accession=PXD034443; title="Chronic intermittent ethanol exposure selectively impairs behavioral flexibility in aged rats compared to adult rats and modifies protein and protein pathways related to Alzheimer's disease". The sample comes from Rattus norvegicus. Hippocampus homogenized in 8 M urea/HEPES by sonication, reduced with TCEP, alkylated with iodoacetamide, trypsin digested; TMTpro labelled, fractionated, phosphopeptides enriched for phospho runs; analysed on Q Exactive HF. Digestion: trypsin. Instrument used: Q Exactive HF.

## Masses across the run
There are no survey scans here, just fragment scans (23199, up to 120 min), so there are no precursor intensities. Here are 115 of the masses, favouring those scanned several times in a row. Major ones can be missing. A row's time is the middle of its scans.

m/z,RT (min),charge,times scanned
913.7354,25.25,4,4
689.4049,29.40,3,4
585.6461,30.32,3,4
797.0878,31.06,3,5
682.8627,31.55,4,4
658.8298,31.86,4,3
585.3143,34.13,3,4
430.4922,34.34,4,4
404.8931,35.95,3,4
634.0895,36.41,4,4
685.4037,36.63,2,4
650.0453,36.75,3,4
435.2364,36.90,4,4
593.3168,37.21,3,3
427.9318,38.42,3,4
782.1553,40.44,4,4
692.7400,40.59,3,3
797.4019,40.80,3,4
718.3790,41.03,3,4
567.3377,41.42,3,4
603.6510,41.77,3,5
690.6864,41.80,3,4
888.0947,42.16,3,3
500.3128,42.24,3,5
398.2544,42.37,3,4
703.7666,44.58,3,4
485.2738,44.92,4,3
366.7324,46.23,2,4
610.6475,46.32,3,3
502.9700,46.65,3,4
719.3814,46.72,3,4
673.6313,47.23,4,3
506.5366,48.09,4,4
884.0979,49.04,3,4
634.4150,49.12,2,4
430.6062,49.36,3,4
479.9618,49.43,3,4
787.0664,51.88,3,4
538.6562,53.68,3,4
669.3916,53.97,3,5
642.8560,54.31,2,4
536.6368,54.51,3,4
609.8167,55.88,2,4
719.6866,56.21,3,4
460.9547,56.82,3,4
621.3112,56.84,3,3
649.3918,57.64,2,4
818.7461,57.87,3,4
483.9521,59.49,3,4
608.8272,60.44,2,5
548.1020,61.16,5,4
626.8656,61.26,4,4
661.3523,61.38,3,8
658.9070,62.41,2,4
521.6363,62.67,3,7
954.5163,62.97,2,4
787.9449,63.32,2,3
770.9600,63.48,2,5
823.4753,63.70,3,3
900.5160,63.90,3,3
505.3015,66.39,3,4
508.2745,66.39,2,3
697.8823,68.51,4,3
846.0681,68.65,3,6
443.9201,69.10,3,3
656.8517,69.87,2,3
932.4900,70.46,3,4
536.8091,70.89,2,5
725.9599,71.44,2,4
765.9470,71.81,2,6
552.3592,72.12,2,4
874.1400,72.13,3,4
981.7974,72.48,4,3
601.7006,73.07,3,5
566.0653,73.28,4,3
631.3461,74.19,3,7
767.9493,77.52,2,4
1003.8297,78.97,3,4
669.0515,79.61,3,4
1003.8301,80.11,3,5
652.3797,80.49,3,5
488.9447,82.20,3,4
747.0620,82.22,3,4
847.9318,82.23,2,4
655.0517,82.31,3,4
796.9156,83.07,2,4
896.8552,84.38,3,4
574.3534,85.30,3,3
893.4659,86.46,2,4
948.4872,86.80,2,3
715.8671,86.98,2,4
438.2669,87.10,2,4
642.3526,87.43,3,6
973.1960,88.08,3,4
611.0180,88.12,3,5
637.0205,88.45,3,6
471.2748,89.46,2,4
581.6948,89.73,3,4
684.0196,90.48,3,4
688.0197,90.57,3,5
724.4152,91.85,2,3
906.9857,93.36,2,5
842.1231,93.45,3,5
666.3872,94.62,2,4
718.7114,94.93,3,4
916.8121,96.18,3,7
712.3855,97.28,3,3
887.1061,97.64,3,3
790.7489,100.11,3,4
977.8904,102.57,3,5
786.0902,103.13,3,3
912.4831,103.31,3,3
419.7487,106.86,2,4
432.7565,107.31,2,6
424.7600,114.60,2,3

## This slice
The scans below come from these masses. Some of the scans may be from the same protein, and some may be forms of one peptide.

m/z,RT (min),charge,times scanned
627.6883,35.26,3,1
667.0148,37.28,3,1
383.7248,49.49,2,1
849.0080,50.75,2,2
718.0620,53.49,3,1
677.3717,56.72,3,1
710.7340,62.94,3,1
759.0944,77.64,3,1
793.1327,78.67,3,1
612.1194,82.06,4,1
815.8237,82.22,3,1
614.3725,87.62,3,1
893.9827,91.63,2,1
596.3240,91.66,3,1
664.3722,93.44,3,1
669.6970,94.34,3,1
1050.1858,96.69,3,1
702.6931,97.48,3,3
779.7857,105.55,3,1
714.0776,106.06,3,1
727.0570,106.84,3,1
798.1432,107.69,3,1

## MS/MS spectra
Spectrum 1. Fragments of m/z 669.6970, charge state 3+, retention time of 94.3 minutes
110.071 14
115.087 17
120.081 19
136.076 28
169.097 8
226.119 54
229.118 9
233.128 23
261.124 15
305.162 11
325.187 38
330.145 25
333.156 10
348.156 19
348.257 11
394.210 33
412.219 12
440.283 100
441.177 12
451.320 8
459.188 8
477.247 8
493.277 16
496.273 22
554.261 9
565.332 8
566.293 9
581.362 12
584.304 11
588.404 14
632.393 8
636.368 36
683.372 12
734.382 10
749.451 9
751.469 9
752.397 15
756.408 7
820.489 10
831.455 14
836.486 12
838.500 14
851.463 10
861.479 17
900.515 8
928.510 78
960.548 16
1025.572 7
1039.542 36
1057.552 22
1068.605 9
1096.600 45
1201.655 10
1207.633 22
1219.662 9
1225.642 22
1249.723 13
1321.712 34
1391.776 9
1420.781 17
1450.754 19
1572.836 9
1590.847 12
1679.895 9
Explained peaks: -
Match: no reliable match

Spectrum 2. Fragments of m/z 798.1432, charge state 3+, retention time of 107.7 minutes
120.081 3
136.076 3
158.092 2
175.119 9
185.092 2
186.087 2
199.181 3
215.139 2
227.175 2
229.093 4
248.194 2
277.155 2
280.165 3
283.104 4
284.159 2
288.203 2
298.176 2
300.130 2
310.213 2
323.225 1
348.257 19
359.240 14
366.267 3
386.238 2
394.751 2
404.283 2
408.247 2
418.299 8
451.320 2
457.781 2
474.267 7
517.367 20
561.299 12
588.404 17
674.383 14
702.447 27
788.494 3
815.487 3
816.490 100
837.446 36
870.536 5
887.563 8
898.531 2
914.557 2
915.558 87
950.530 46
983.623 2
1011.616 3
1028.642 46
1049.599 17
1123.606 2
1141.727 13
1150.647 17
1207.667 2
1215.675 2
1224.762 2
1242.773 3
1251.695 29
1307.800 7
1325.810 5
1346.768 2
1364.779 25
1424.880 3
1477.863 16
Explained peaks:
mz,ion
175.119,y1 +R
288.203,y2 +L
359.240,y3 +A
474.267,y4 +D
561.299,y5 +S
674.383,y6 +L
837.446,y7 +Y
950.530,y8 +L
1049.599,y9 +V
1150.647,y10 +T
1251.695,y11 +T
1364.779,y12 +I
1477.863,y13 +I
418.299,b1 +[TMTpro]-L
517.367,b2 +V
588.404,b3 +A
702.447,b4 +N
816.490,b5 +N
915.558,b6 +V
1028.642,b7 +I
1141.727,b8 +I
1242.773,b9 +T
158.092,y1-NH3
1346.768,y12-H2O
898.531,b6-NH3
1011.616,b7-NH3
1224.762,b9-H2O
1325.810,b10-H2O
1424.880,b11-H2O
788.494,a5
887.563,a6
186.087,int(AN)
199.181,int(II-CO)
215.139,int(IT)
227.175,int(II)
229.093,int(NN)
277.155,int(LY)
300.130,int(ANN)
136.076,immonium Y
Match: [TMTpro]-LVANNVIITTVLYLSDALR
How sure: secure

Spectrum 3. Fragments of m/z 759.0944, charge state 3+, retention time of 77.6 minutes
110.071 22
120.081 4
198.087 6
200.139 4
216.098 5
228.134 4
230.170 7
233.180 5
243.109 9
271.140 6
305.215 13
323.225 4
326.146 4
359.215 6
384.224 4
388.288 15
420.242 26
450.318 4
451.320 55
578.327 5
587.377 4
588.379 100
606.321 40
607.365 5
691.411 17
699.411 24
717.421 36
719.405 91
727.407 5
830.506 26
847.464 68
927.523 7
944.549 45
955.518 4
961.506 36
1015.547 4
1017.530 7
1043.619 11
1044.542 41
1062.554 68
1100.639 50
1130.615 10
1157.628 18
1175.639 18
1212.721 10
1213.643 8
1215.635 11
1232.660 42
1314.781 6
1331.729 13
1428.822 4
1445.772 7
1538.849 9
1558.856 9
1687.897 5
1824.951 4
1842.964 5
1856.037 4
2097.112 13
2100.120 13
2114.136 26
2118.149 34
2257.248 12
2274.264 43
Explained peaks:
mz,ion
451.320,y1 +K[TMTpro]
588.379,y2 +H
717.421,y3 +E
359.215,y3++
830.506,y4 +L
944.549,y5 +N
1043.619,y6 +V
1100.639,y7 +G
607.365,y8++ +L
1314.781,y9 +T
1428.822,y10 +N
1856.037,y13 +WIQ
420.242,b1 +[TMTpro]-D
606.321,b2 +W
719.405,b3 +I
847.464,b4 +Q
961.506,b5 +N
1062.554,b6 +T
1175.639,b7 +L
1232.660,b8 +G
1331.729,b9 +V
1445.772,b10 +N
1558.856,b11 +L
1687.897,b12 +E
1824.951,b13 +H
699.411,y3-H2O
927.523,y5-NH3
1538.849,y11-H2O
1044.542,b6-H2O
1157.628,b7-H2O
1215.635,b8-NH3
578.327,a2
691.411,a3
198.087,int(NT-H2O)
200.139,int(NL-CO)
216.098,int(NT)
228.134,int(NL)
243.109,int(QN)
271.140,int(GVN)
384.224,int(LGVN)
110.071,immonium H
305.215,cleaved tag
Match: [TMTpro]-DWIQNTLGVNLEHK[TMTpro]
How sure: secure

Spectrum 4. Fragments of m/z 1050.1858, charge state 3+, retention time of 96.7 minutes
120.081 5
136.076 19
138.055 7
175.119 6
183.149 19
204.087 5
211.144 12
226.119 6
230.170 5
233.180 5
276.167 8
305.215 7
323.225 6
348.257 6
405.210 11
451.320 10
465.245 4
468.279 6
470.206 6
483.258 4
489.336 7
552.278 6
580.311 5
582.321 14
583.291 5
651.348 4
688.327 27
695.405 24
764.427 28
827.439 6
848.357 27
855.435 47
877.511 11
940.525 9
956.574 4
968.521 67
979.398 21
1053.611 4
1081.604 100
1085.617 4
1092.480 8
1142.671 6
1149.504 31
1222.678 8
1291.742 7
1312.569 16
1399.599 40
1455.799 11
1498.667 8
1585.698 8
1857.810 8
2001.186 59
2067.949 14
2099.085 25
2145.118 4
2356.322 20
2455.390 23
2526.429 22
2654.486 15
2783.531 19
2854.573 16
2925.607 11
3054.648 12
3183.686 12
Explained peaks:
mz,ion
175.119,y1 +R
276.167,y2 +T
405.210,y3 +E
688.327,y6 +PAD
848.357,y7 +C[Carbamidomethyl]
979.398,y8 +M
1092.480,y9 +L
1149.504,y10 +G
1312.569,y11 +Y
1399.599,y12 +S
1498.667,y13 +V
1585.698,y14 +S
1857.810,y18
2067.949,y20 +PI
468.279,b1 +[TMTpro]-Y
582.321,b2 +N
695.405,b3 +L
855.435,b4 +C[Carbamidomethyl]
968.521,b5 +I
1081.604,b6 +I
1291.742,b8 +PI
827.439,a4
940.525,a5
1053.611,a6
183.149,int(IP-CO)
211.144,int(IP)
483.258,int(PIGGGT)
136.076,immonium Y
305.215,cleaved tag
Match: [TMTpro]-YNLC[Carbamidomethyl]IIPIGGGTSVSYGLMC[Carbamidomethyl]PADETR
How sure: secure

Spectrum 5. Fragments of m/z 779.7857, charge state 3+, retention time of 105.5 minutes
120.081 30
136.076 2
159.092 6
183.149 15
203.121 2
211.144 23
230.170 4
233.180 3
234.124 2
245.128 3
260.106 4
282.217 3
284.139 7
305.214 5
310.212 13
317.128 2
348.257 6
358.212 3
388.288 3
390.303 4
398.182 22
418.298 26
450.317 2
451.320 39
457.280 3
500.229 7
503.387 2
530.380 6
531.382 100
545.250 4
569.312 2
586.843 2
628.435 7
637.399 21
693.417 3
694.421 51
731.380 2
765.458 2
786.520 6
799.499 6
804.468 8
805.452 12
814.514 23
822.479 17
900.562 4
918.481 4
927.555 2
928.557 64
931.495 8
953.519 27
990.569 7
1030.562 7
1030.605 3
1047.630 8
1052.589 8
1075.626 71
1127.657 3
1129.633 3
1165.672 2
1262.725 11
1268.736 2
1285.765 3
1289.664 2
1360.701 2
Explained peaks:
mz,ion
451.320,y1 +K[TMTpro]
637.399,y2 +W
694.421,y3 +G
822.479,y4 +Q
953.519,y5 +M
1052.589,y6 +V
1165.672,y7 +L
1262.725,y8 +P
418.298,b1 +[TMTpro]-I
531.382,b2 +I
628.435,b3 +P
814.514,b4 +W
928.557,b5 +N
1075.626,b6 +F
1285.765,b8 +PL
804.468,y4-H2O
805.452,y4-NH3
1268.736,b8-NH3
390.303,a1
503.387,a2
786.520,a4
900.562,a5
1047.630,a6
183.149,int(IP-CO)
211.144,int(IP)
245.128,int(FP)
260.106,int(MQ)
284.139,int(PW)
310.212,int(PLV)
317.128,int(MQG)
358.212,int(FPL)
398.182,int(PWN)
457.280,int(FPLV)
545.250,int(PWNF)
569.312,int(PLVMQ)
120.081,immonium F
159.092,immonium W
305.214,cleaved tag
Match: [TMTpro]-IIPWNFPLVMQGWK[TMTpro]
How sure: secure

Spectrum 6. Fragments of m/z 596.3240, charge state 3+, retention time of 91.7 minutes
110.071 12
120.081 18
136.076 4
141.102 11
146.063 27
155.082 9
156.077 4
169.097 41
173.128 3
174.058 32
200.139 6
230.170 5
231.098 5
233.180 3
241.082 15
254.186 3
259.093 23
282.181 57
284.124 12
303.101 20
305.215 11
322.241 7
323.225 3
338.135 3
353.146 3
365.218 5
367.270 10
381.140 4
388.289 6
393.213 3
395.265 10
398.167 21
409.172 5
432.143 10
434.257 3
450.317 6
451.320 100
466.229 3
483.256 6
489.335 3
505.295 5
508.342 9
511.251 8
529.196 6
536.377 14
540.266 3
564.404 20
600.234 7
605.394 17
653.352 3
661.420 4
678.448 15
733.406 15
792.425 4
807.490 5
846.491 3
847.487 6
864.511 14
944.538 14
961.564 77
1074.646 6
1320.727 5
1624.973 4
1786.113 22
Explained peaks:
mz,ion
451.320,y1 +K[TMTpro]
564.404,y2 +I
678.448,y3 +N
807.490,y4 +E
864.511,y5 +G
961.564,y6 +P
1074.646,y7 +L
174.058,b1 +[Acetyl]-M
303.101,b2 +E
432.143,b3 +E
529.196,b4 +P
600.234,b5 +A
661.420,y3-NH3
847.487,y5-NH3
944.538,y6-NH3
146.063,a1
141.102,int(PA-CO)
155.082,int(PG)
169.097,int(PA)
231.098,int(EE-CO)
241.082,int(EE-H2O)
259.093,int(EE)
282.181,int(PAL)
284.124,int(PGE)
395.265,int(PALL)
398.167,int(PGEN)
511.251,int(PGENI)
305.215,cleaved tag
Match: [Acetyl]-MEEPALLPGENIK[TMTpro]
How sure: secure

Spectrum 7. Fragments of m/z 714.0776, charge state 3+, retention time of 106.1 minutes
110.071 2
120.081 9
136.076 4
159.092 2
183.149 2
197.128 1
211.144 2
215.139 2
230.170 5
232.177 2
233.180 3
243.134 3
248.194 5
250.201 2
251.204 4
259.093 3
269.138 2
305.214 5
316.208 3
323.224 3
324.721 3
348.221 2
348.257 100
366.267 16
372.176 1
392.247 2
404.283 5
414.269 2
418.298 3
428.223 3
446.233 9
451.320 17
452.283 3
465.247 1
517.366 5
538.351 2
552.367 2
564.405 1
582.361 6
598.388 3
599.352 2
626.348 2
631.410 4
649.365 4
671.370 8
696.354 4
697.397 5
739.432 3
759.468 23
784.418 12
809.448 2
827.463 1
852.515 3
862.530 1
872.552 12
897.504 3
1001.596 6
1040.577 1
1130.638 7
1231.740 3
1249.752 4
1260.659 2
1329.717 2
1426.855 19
Explained peaks:
mz,ion
451.320,y1 +K[TMTpro]
582.361,y2 +M
784.418,y4 +SD
897.504,y5 +L
404.283,b1 +[TMTpro]-V
517.366,b2 +L
631.410,b3 +N
759.468,b4 +Q
872.552,b5 +L
1001.596,b6 +E
1130.638,b7 +E
372.176,int(LEE)
305.214,cleaved tag
Match: [TMTpro]-VLNQLEELLSDMK[TMTpro]
How sure: secure

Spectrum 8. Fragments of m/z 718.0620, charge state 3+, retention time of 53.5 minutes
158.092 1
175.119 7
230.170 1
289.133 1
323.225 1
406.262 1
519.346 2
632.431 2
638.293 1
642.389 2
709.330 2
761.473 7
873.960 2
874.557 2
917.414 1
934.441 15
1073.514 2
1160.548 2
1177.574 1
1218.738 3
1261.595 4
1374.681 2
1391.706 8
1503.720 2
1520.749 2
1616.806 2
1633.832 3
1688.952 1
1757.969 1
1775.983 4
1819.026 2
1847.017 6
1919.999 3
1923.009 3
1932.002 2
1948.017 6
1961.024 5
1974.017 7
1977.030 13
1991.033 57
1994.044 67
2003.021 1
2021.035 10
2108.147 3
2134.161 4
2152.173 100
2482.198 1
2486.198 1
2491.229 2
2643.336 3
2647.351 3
Explained peaks:
mz,ion
175.119,y1 +R
638.293,y6
709.330,y7 +A
934.441,y9 +PQ
1177.574,y11 +SR
1391.706,y13 +IT
1520.749,y14 +E
1633.832,y15 +L
873.960,y16++ +I
406.262,b1 +[TMTpro]-T
519.346,b2 +I
632.431,b3 +L
761.473,b4 +E
874.557,b5 +I
1218.738,b8 +TSR
1688.952,b13
1775.983,b14 +S
1847.017,b15 +A
158.092,y1-NH3
289.133,y2-NH3
917.414,y9-NH3
1073.514,y10-NH3
1160.548,y11-NH3
1261.595,y12-NH3
1374.681,y13-NH3
1503.720,y14-NH3
1616.806,y15-NH3
1757.969,b14-H2O
1961.024,b16-NH3
1819.026,a15
2152.173,prec
Match: [TMTpro]-TILEITSRPQASSSAMR
How sure: secure

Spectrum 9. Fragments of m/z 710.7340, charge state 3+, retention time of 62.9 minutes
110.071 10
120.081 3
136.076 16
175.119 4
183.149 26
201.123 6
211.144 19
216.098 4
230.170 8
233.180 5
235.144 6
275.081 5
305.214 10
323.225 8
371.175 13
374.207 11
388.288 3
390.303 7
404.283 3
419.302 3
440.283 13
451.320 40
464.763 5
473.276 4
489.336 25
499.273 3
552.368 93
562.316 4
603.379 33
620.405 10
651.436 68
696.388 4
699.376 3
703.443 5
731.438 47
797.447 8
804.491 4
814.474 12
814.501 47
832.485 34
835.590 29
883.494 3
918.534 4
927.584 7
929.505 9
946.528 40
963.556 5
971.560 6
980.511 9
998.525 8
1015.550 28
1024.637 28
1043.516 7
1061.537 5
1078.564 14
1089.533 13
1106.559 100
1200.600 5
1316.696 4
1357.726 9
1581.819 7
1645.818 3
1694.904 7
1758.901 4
Explained peaks:
mz,ion
451.320,y1 +K[TMTpro]
552.368,y2 +T
651.436,y3 +V
814.501,y4 +Y
927.584,y5 +L
1024.637,y6 +P
489.336,b2 +[TMTpro]-IA
603.379,b3 +N
731.438,b4 +Q
832.485,b5 +T
946.528,b6 +N
1106.559,b7 +C[Carbamidomethyl]
1316.696,b9 +PL
814.474,b5-H2O
929.505,b6-NH3
1089.533,b7-NH3
390.303,a1
703.443,a4
804.491,a5
918.534,a6
1078.564,a7
183.149,int(PL-CO)
201.123,int(VT)
211.144,int(PL)
216.098,int(TN)
275.081,int(NC[Carbamidomethyl])
371.175,int(C[Carbamidomethyl]PL)
374.207,int(PLY)
473.276,int(PLYV)
136.076,immonium Y
305.214,cleaved tag
Match: [TMTpro]-IANQTNC[Carbamidomethyl]PLYVTK[TMTpro]
How sure: secure

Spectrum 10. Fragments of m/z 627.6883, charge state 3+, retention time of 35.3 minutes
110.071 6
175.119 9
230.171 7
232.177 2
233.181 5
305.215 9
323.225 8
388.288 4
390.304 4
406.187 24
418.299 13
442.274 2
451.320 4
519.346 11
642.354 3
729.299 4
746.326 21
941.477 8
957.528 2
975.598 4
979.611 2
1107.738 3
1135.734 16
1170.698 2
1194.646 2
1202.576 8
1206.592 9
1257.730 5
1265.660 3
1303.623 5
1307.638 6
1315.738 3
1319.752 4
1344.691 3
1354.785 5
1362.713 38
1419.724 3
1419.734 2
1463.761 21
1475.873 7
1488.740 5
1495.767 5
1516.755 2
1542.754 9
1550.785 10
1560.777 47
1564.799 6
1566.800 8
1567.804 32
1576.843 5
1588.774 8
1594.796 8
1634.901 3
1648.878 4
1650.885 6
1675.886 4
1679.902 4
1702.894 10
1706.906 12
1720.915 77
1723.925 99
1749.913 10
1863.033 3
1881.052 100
Explained peaks:
mz,ion
175.119,y1 +R
406.187,y3 +C[Carbamidomethyl]A
746.326,y6 +PQN[Deamidated]
1265.660,y8 +SK[TMTpro]
1362.713,y9 +P
1463.761,y10 +T
418.299,b1 +[TMTpro]-L
519.346,b2 +T
1135.734,b5 +PSK[TMTpro]
1475.873,b8 +PQN[Deamidated]
729.299,y6-NH3
1344.691,y9-H2O
390.304,a1
1107.738,a5
1881.052,prec
957.528,int(PSK[TMTpro]PQN[Deamidated])
305.215,cleaved tag
Match: [TMTpro]-LTPSK[TMTpro]PQN[Deamidated]C[Carbamidomethyl]AR
How sure: probable

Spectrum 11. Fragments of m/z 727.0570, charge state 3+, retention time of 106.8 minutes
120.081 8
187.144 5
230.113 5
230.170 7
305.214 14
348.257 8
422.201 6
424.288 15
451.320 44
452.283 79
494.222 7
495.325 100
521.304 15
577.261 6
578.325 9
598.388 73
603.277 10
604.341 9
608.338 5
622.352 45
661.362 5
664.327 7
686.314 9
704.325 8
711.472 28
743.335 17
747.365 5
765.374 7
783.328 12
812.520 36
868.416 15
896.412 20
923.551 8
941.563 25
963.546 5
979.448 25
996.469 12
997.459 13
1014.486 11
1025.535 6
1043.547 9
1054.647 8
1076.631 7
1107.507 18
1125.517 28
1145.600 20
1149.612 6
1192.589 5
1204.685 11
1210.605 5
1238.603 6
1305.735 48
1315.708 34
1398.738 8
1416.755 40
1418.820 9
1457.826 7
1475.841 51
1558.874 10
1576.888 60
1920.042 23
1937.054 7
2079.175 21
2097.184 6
Explained peaks: -
Match: not identified

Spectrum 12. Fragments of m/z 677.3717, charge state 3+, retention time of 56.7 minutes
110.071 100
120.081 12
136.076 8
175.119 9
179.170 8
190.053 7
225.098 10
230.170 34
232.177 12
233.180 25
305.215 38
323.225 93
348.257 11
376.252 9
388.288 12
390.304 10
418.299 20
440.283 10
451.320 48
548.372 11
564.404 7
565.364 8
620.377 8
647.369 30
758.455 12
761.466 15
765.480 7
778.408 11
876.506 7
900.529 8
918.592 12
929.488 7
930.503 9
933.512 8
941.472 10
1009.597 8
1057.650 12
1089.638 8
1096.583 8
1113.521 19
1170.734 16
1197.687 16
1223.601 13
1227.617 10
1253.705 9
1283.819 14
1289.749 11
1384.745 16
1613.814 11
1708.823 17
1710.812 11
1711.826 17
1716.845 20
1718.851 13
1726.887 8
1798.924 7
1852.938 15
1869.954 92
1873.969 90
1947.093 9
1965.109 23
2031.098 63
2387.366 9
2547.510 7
Explained peaks: -
Match: not identified

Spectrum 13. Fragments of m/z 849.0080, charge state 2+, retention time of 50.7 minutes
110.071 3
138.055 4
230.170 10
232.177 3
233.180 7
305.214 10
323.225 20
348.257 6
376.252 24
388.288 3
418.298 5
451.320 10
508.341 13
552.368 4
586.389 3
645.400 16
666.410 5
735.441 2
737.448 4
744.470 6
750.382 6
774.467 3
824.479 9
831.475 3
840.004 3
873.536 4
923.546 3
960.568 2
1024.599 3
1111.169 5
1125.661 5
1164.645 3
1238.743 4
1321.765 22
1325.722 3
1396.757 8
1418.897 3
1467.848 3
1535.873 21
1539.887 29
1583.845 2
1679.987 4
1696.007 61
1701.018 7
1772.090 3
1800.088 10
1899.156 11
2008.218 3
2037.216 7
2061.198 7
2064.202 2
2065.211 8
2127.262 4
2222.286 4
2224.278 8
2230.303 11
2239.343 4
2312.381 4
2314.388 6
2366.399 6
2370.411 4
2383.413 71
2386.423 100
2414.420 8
Explained peaks:
mz,ion
451.320,y1 +K[TMTpro]
552.368,y2 +T
666.410,y3 +N
737.448,y4 +A
824.479,y5 +S
923.546,y6 +V
1024.599,y7 +T
1321.765,y10 +PLS
376.252,b1 +[TMTpro]-A
586.389,b3 +PL
774.467,b5 +ST
873.536,b6 +V
960.568,b7 +S
348.257,a1
840.004,prec-H2O++
305.214,cleaved tag
Match: [TMTpro]-APLSTVSANTK[TMTpro]
How sure: secure

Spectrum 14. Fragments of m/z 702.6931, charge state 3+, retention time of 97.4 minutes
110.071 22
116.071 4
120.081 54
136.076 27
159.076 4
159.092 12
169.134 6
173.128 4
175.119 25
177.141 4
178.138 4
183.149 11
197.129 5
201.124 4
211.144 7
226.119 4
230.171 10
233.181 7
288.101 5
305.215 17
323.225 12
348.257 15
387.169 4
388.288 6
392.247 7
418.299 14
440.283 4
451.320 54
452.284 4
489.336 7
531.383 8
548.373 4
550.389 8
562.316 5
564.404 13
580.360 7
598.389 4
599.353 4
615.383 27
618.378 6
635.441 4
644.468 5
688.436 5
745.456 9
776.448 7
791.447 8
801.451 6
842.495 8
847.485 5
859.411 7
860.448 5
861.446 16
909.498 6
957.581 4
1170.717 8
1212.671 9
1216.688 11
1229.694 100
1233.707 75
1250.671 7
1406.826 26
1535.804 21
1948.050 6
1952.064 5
Explained peaks: -
Match: unidentified

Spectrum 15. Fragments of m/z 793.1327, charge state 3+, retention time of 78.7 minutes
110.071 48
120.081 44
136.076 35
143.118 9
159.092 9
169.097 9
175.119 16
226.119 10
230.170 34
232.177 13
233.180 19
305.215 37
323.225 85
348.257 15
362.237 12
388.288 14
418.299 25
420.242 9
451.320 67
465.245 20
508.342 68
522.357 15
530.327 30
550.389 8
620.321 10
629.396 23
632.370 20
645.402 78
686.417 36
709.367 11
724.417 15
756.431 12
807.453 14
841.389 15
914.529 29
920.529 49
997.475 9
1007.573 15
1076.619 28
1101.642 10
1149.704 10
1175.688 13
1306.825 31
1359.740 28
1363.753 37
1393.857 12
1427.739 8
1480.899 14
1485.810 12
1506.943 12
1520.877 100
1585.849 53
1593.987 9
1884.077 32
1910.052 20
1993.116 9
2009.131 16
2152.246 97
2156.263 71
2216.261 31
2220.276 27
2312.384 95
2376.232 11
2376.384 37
Explained peaks:
mz,ion
451.320,y1 +K[TMTpro]
508.342,y2 +G
724.417,y4 +SE
418.299,b1 +[TMTpro]-L
1306.825,b6
1393.857,b7 +S
1506.943,b8 +L
807.453,y5-CH4SO
1007.573,y7-CH4SO
645.402,b6-NH3++
1910.052,b12-NH3
305.215,cleaved tag
Match: [TMTpro]-LIDK[TMTpro]LDSLM[Oxidation]SEGK[TMTpro]
How sure: secure

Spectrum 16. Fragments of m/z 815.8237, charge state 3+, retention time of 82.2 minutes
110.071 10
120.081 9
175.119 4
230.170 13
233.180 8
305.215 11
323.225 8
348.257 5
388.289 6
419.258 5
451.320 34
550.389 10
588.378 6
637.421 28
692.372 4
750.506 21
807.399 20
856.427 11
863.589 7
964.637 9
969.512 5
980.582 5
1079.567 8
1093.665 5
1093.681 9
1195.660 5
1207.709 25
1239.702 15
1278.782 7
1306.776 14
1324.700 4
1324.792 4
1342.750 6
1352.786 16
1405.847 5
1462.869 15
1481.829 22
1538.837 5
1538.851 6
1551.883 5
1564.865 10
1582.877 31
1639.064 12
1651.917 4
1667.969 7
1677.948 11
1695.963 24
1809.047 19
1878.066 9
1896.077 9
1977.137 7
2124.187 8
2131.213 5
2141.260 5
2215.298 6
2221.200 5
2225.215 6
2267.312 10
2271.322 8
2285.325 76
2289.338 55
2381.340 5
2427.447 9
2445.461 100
Explained peaks:
mz,ion
451.320,y1 +K[TMTpro]
550.389,y2 +V
637.421,y3 +S
750.506,y4 +I
863.589,y5 +I
964.637,y6 +T
1093.681,y7 +E
1639.064,y9 +K[TMTpro]I
419.258,b1 +[TMTpro]-N
692.372,b3 +C[Carbamidomethyl]I
807.399,b4 +D
1239.702,b5 +K[TMTpro]
1352.786,b6 +I
1481.829,b7 +E
1582.877,b8 +T
1695.963,b9 +I
1809.047,b10 +I
1896.077,b11 +S
1564.865,b8-H2O
1677.948,b9-H2O
1878.066,b11-H2O
1977.137,b12-H2O
1324.792,a6
1667.969,a9
2445.461,prec
305.215,cleaved tag
Match: [TMTpro]-NC[Carbamidomethyl]IDK[TMTpro]IETIISVK[TMTpro]
How sure: secure

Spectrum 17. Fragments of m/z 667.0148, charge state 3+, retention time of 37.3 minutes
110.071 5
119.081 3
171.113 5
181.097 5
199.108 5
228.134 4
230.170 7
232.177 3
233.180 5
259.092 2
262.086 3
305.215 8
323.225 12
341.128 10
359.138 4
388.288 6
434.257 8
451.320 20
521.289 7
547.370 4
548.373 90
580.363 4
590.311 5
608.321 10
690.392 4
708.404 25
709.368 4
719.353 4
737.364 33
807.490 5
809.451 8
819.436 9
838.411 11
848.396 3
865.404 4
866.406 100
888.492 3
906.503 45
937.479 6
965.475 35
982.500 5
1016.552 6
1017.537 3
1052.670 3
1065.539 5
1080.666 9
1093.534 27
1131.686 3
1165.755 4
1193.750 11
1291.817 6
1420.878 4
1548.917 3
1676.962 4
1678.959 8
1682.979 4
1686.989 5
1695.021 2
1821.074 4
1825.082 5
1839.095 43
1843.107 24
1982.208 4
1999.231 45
Explained peaks:
mz,ion
451.320,y1 +K[TMTpro]
548.373,y2 +P
708.404,y3 +C[Carbamidomethyl]
809.451,y4 +T
906.503,y5 +P
434.257,b1 +[TMTpro]-E
521.289,b2 +S
608.321,b3 +S
737.364,b4 +E
866.406,b5 +Q[Deamidated]
965.475,b6 +V
1093.534,b7 +Q
690.392,y3-H2O
888.492,y5-H2O
1016.552,y6-H2O
1017.537,y6-NH3
590.311,b3-H2O
719.353,b4-H2O
848.396,b5-H2O
709.368,a4
838.411,a5
937.479,a6
1065.539,a7
171.113,int(PT-CO)
181.097,int(PT-H2O)
199.108,int(PT)
228.134,int(VQ)
259.092,int(EQ[Deamidated])
262.086,int(TC[Carbamidomethyl])
341.128,int(PTC[Carbamidomethyl]-H2O)
359.138,int(PTC[Carbamidomethyl])
305.215,cleaved tag
Match: [TMTpro]-ESSEQ[Deamidated]VQPTC[Carbamidomethyl]PK[TMTpro]
How sure: secure

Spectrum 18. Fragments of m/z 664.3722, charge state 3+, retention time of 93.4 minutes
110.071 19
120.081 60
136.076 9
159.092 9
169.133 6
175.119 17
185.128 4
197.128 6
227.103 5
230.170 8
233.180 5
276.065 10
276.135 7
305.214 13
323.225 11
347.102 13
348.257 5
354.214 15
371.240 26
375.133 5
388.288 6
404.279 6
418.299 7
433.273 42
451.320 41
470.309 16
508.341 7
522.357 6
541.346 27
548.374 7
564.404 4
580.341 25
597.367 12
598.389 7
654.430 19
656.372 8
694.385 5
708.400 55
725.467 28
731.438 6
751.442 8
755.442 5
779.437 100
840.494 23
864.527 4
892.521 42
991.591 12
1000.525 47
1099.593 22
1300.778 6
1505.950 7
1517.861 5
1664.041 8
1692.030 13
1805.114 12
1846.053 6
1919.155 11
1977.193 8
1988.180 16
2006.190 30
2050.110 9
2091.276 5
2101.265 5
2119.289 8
Explained peaks:
mz,ion
175.119,y1 +R
371.240,y3 +PV
470.309,y4 +V
541.346,y5 +A
654.430,y6 +L
725.467,y7 +A
840.494,y8 +D
1000.525,y9 +C[Carbamidomethyl]
1099.593,y10 +V
433.273,b1 +[TMTpro]-Q
580.341,b2 +F
708.400,b3 +Q
779.437,b4 +A
892.521,b5 +L
991.591,b6 +V
354.214,y3-NH3
751.442,a4
864.527,a5
169.133,int(VP-CO)
185.128,int(AL)
197.128,int(VP)
276.065,int(C[Carbamidomethyl]D)
276.135,int(FQ)
347.102,int(C[Carbamidomethyl]DA)
375.133,int(VC[Carbamidomethyl]D)
120.081,immonium F
305.214,cleaved tag
Match: [TMTpro]-QFQALVC[Carbamidomethyl]DALAVPVR
How sure: secure

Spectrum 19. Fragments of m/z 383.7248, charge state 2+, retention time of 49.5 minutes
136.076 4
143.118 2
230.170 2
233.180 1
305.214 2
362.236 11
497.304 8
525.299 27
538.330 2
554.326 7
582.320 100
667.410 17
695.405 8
Explained peaks: -
Match: not identified

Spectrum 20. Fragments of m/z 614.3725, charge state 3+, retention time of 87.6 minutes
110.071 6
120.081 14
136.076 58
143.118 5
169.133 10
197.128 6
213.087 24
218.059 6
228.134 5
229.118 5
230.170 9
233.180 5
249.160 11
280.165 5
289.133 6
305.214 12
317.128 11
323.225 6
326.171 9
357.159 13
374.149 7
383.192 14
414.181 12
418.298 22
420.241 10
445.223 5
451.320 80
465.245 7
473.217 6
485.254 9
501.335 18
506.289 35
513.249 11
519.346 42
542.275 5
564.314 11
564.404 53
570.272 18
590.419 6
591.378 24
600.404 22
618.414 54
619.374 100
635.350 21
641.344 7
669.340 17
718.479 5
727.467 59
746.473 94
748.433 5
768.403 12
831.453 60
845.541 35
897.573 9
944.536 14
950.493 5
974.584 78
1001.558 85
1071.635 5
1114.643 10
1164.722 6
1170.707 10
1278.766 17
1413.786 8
Explained peaks:
mz,ion
451.320,y1 +K[TMTpro]
564.404,y2 +L
727.467,y3 +Y
897.573,y5 +GI
506.289,b2 +[TMTpro]-SN
619.374,b3 +I
831.453,b5 +PD
944.536,b6 +L
1001.558,b7 +G
1114.643,b8 +I
591.378,a3
213.087,int(PD)
228.134,int(NI)
229.118,int(DL)
326.171,int(IPD)
383.192,int(PDLG)
136.076,immonium Y
305.214,cleaved tag
Match: [TMTpro]-SNIPDLGIYLK[TMTpro]
How sure: secure

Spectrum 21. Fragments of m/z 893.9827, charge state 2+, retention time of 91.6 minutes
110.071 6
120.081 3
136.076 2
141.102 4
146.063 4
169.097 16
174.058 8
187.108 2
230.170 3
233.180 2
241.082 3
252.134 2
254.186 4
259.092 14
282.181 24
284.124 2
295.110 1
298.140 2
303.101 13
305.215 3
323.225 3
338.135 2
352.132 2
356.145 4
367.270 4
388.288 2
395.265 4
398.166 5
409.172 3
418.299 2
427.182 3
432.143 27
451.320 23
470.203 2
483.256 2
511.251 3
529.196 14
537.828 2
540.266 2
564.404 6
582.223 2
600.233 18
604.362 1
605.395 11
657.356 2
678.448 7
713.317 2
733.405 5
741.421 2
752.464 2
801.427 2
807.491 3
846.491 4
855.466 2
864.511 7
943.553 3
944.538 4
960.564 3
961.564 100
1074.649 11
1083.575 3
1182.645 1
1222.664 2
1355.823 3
Same neutral mass as scan 6, at another charge and at about the same time. Recurring here: scan 6's b5, y1, y2, y3, y4, y5, y6 and y7.
Explained peaks:
mz,ion
451.320,y1 +K[TMTpro]
564.404,y2 +I
678.448,y3 +N
807.491,y4 +E
864.511,y5 +G
961.564,y6 +P
1074.649,y7 +L
537.828,y7++
1355.823,y10 +PAL
174.058,b1 +[Acetyl]-M
303.101,b2 +E
432.143,b3 +E
529.196,b4 +P
600.233,b5 +A
713.317,b6 +L
943.553,y6-H2O
944.538,y6-NH3
582.223,b5-H2O
146.063,a1
141.102,int(PA-CO)
169.097,int(PA)
241.082,int(EE-H2O)
259.092,int(EE)
282.181,int(PAL)
284.124,int(PGE)
298.140,int(EPA)
338.135,int(EEP-H2O)
356.145,int(EEP)
395.265,int(PALL)
398.166,int(PGEN)
427.182,int(EEPA)
511.251,int(PGENI)
305.215,cleaved tag
Match: [Acetyl]-MEEPALLPGENIK[TMTpro]
How sure: secure

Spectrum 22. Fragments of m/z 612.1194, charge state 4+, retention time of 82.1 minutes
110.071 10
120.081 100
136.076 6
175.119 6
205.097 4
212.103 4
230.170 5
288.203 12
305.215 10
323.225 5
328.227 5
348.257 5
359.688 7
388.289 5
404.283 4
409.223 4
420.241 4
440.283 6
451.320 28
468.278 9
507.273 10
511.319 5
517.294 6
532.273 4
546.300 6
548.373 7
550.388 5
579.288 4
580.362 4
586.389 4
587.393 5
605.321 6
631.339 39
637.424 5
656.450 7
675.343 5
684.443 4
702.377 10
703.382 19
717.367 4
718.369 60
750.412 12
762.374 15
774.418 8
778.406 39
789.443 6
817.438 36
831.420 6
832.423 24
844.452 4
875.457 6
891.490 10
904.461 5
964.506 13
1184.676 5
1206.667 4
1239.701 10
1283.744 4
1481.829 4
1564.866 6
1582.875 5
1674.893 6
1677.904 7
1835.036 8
The same neutral mass as scan 16, in a different charge state and at about the same time. Recurring here: scan 16's b5, b7, b8, y1, y2 and y3.
Explained peaks:
mz,ion
451.320,y1 +K[TMTpro]
550.388,y2 +V
637.424,y3 +S
579.288,b2 +[TMTpro]-NC[Carbamidomethyl]
1239.701,b5 +IDK[TMTpro]
1481.829,b7 +IE
1582.875,b8 +T
675.343,b3-NH3
1564.866,b8-H2O
305.215,cleaved tag
Match: [TMTpro]-NC[Carbamidomethyl]IDK[TMTpro]IETIISVK[TMTpro]
How sure: probable

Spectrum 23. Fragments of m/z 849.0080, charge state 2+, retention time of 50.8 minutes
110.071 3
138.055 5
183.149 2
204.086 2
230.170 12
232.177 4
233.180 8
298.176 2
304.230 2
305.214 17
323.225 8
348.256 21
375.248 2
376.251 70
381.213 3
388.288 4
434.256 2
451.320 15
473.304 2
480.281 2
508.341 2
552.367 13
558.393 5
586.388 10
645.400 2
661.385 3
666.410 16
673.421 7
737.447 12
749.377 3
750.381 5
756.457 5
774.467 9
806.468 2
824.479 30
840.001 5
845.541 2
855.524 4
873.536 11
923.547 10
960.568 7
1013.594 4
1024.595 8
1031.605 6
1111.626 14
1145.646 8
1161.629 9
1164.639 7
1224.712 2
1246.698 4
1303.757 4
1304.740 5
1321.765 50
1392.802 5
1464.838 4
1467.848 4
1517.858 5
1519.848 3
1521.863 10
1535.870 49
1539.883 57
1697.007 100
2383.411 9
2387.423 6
Same precursor as scan 13 and at about the same time. The peaks in common include that scan's y1, y2, y3, y4, y5, y6, y7 and y10.
Explained peaks:
mz,ion
451.320,y1 +K[TMTpro]
552.367,y2 +T
666.410,y3 +N
737.447,y4 +A
824.479,y5 +S
923.547,y6 +V
1024.595,y7 +T
1111.626,y8 +S
1224.712,y9 +L
1321.765,y10 +P
661.385,y10++
376.251,b1 +[TMTpro]-A
473.304,b2 +P
586.388,b3 +L
673.421,b4 +S
774.467,b5 +T
873.536,b6 +V
960.568,b7 +S
1031.605,b8 +A
1145.646,b9 +N
1246.698,b10 +T
806.468,y5-H2O
1303.757,y10-H2O
1304.740,y10-NH3
756.457,b5-H2O
855.524,b6-H2O
1013.594,b8-H2O
348.256,a1
558.393,a3
845.541,a6
840.001,prec-H2O++
1697.007,prec
298.176,int(PLS)
305.214,cleaved tag
Match: [TMTpro]-APLSTVSANTK[TMTpro]
How sure: secure

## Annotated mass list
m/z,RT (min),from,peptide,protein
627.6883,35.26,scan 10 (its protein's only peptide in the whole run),[TMTpro]-LTPSK[TMTpro]PQN[Deamidated]C[Carbamidomethyl]AR,Plppr2 (rests on one peptide)
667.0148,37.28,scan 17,[TMTpro]-ESSEQ[Deamidated]VQPTC[Carbamidomethyl]PK[TMTpro],Tspan2
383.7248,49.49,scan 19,unknown,-
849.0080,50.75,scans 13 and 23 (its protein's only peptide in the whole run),[TMTpro]-APLSTVSANTK[TMTpro],Ldlrap1 (rests on one peptide)
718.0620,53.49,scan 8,[TMTpro]-TILEITSRPQASSSAMR,Dock4
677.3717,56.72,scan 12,unknown,-
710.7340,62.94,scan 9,[TMTpro]-IANQTNC[Carbamidomethyl]PLYVTK[TMTpro],Dpysl2
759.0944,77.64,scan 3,[TMTpro]-DWIQNTLGVNLEHK[TMTpro],Agps
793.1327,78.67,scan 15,[TMTpro]-LIDK[TMTpro]LDSLM[Oxidation]SEGK[TMTpro],Dock4
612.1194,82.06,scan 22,[TMTpro]-NC[Carbamidomethyl]IDK[TMTpro]IETIISVK[TMTpro],Tspan2
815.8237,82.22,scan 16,[TMTpro]-NC[Carbamidomethyl]IDK[TMTpro]IETIISVK[TMTpro],Tspan2
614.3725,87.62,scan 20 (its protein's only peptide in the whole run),[TMTpro]-SNIPDLGIYLK[TMTpro],Cblb (rests on one peptide)
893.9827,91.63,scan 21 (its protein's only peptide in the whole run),[Acetyl]-MEEPALLPGENIK[TMTpro],Mtmr2 (rests on one peptide)
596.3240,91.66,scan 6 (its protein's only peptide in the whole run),[Acetyl]-MEEPALLPGENIK[TMTpro],Mtmr2 (rests on one peptide)
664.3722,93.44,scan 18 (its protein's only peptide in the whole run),[TMTpro]-QFQALVC[Carbamidomethyl]DALAVPVR,Alkbh8 (rests on one peptide)
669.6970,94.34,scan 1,unknown,-
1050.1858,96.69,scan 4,[TMTpro]-YNLC[Carbamidomethyl]IIPIGGGTSVSYGLMC[Carbamidomethyl]PADETR,Agps
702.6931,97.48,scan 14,unknown,-
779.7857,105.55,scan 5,[TMTpro]-IIPWNFPLVMQGWK[TMTpro],Aldh1b1
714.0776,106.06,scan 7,[TMTpro]-VLNQLEELLSDMK[TMTpro],Chd5
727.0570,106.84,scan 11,unknown,-
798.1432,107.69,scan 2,[TMTpro]-LVANNVIITTVLYLSDALR,Dock4

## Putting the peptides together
- Scans 2, 8 and 15: 3 peptides of Dedicator of cytokinesis protein 4 (Dock4, A0A8I5ZNR8). These scans cover residues 889-905, 973-991 and 1110-1122 of its 1978 residues.
- Scans 3 and 4: 2 peptides of Alkyldihydroxyacetonephosphate synthase, peroxisomal (Agps, Q9EQR2). These scans cover residues 116-129 and 214-239 of its 644 residues.
- Scans 16, 17 and 22: 2 peptides of Tetraspanin-2 (Tspan2, Q9JJW1). These scans cover residues 155-166 and 173-185 of its 221 residues.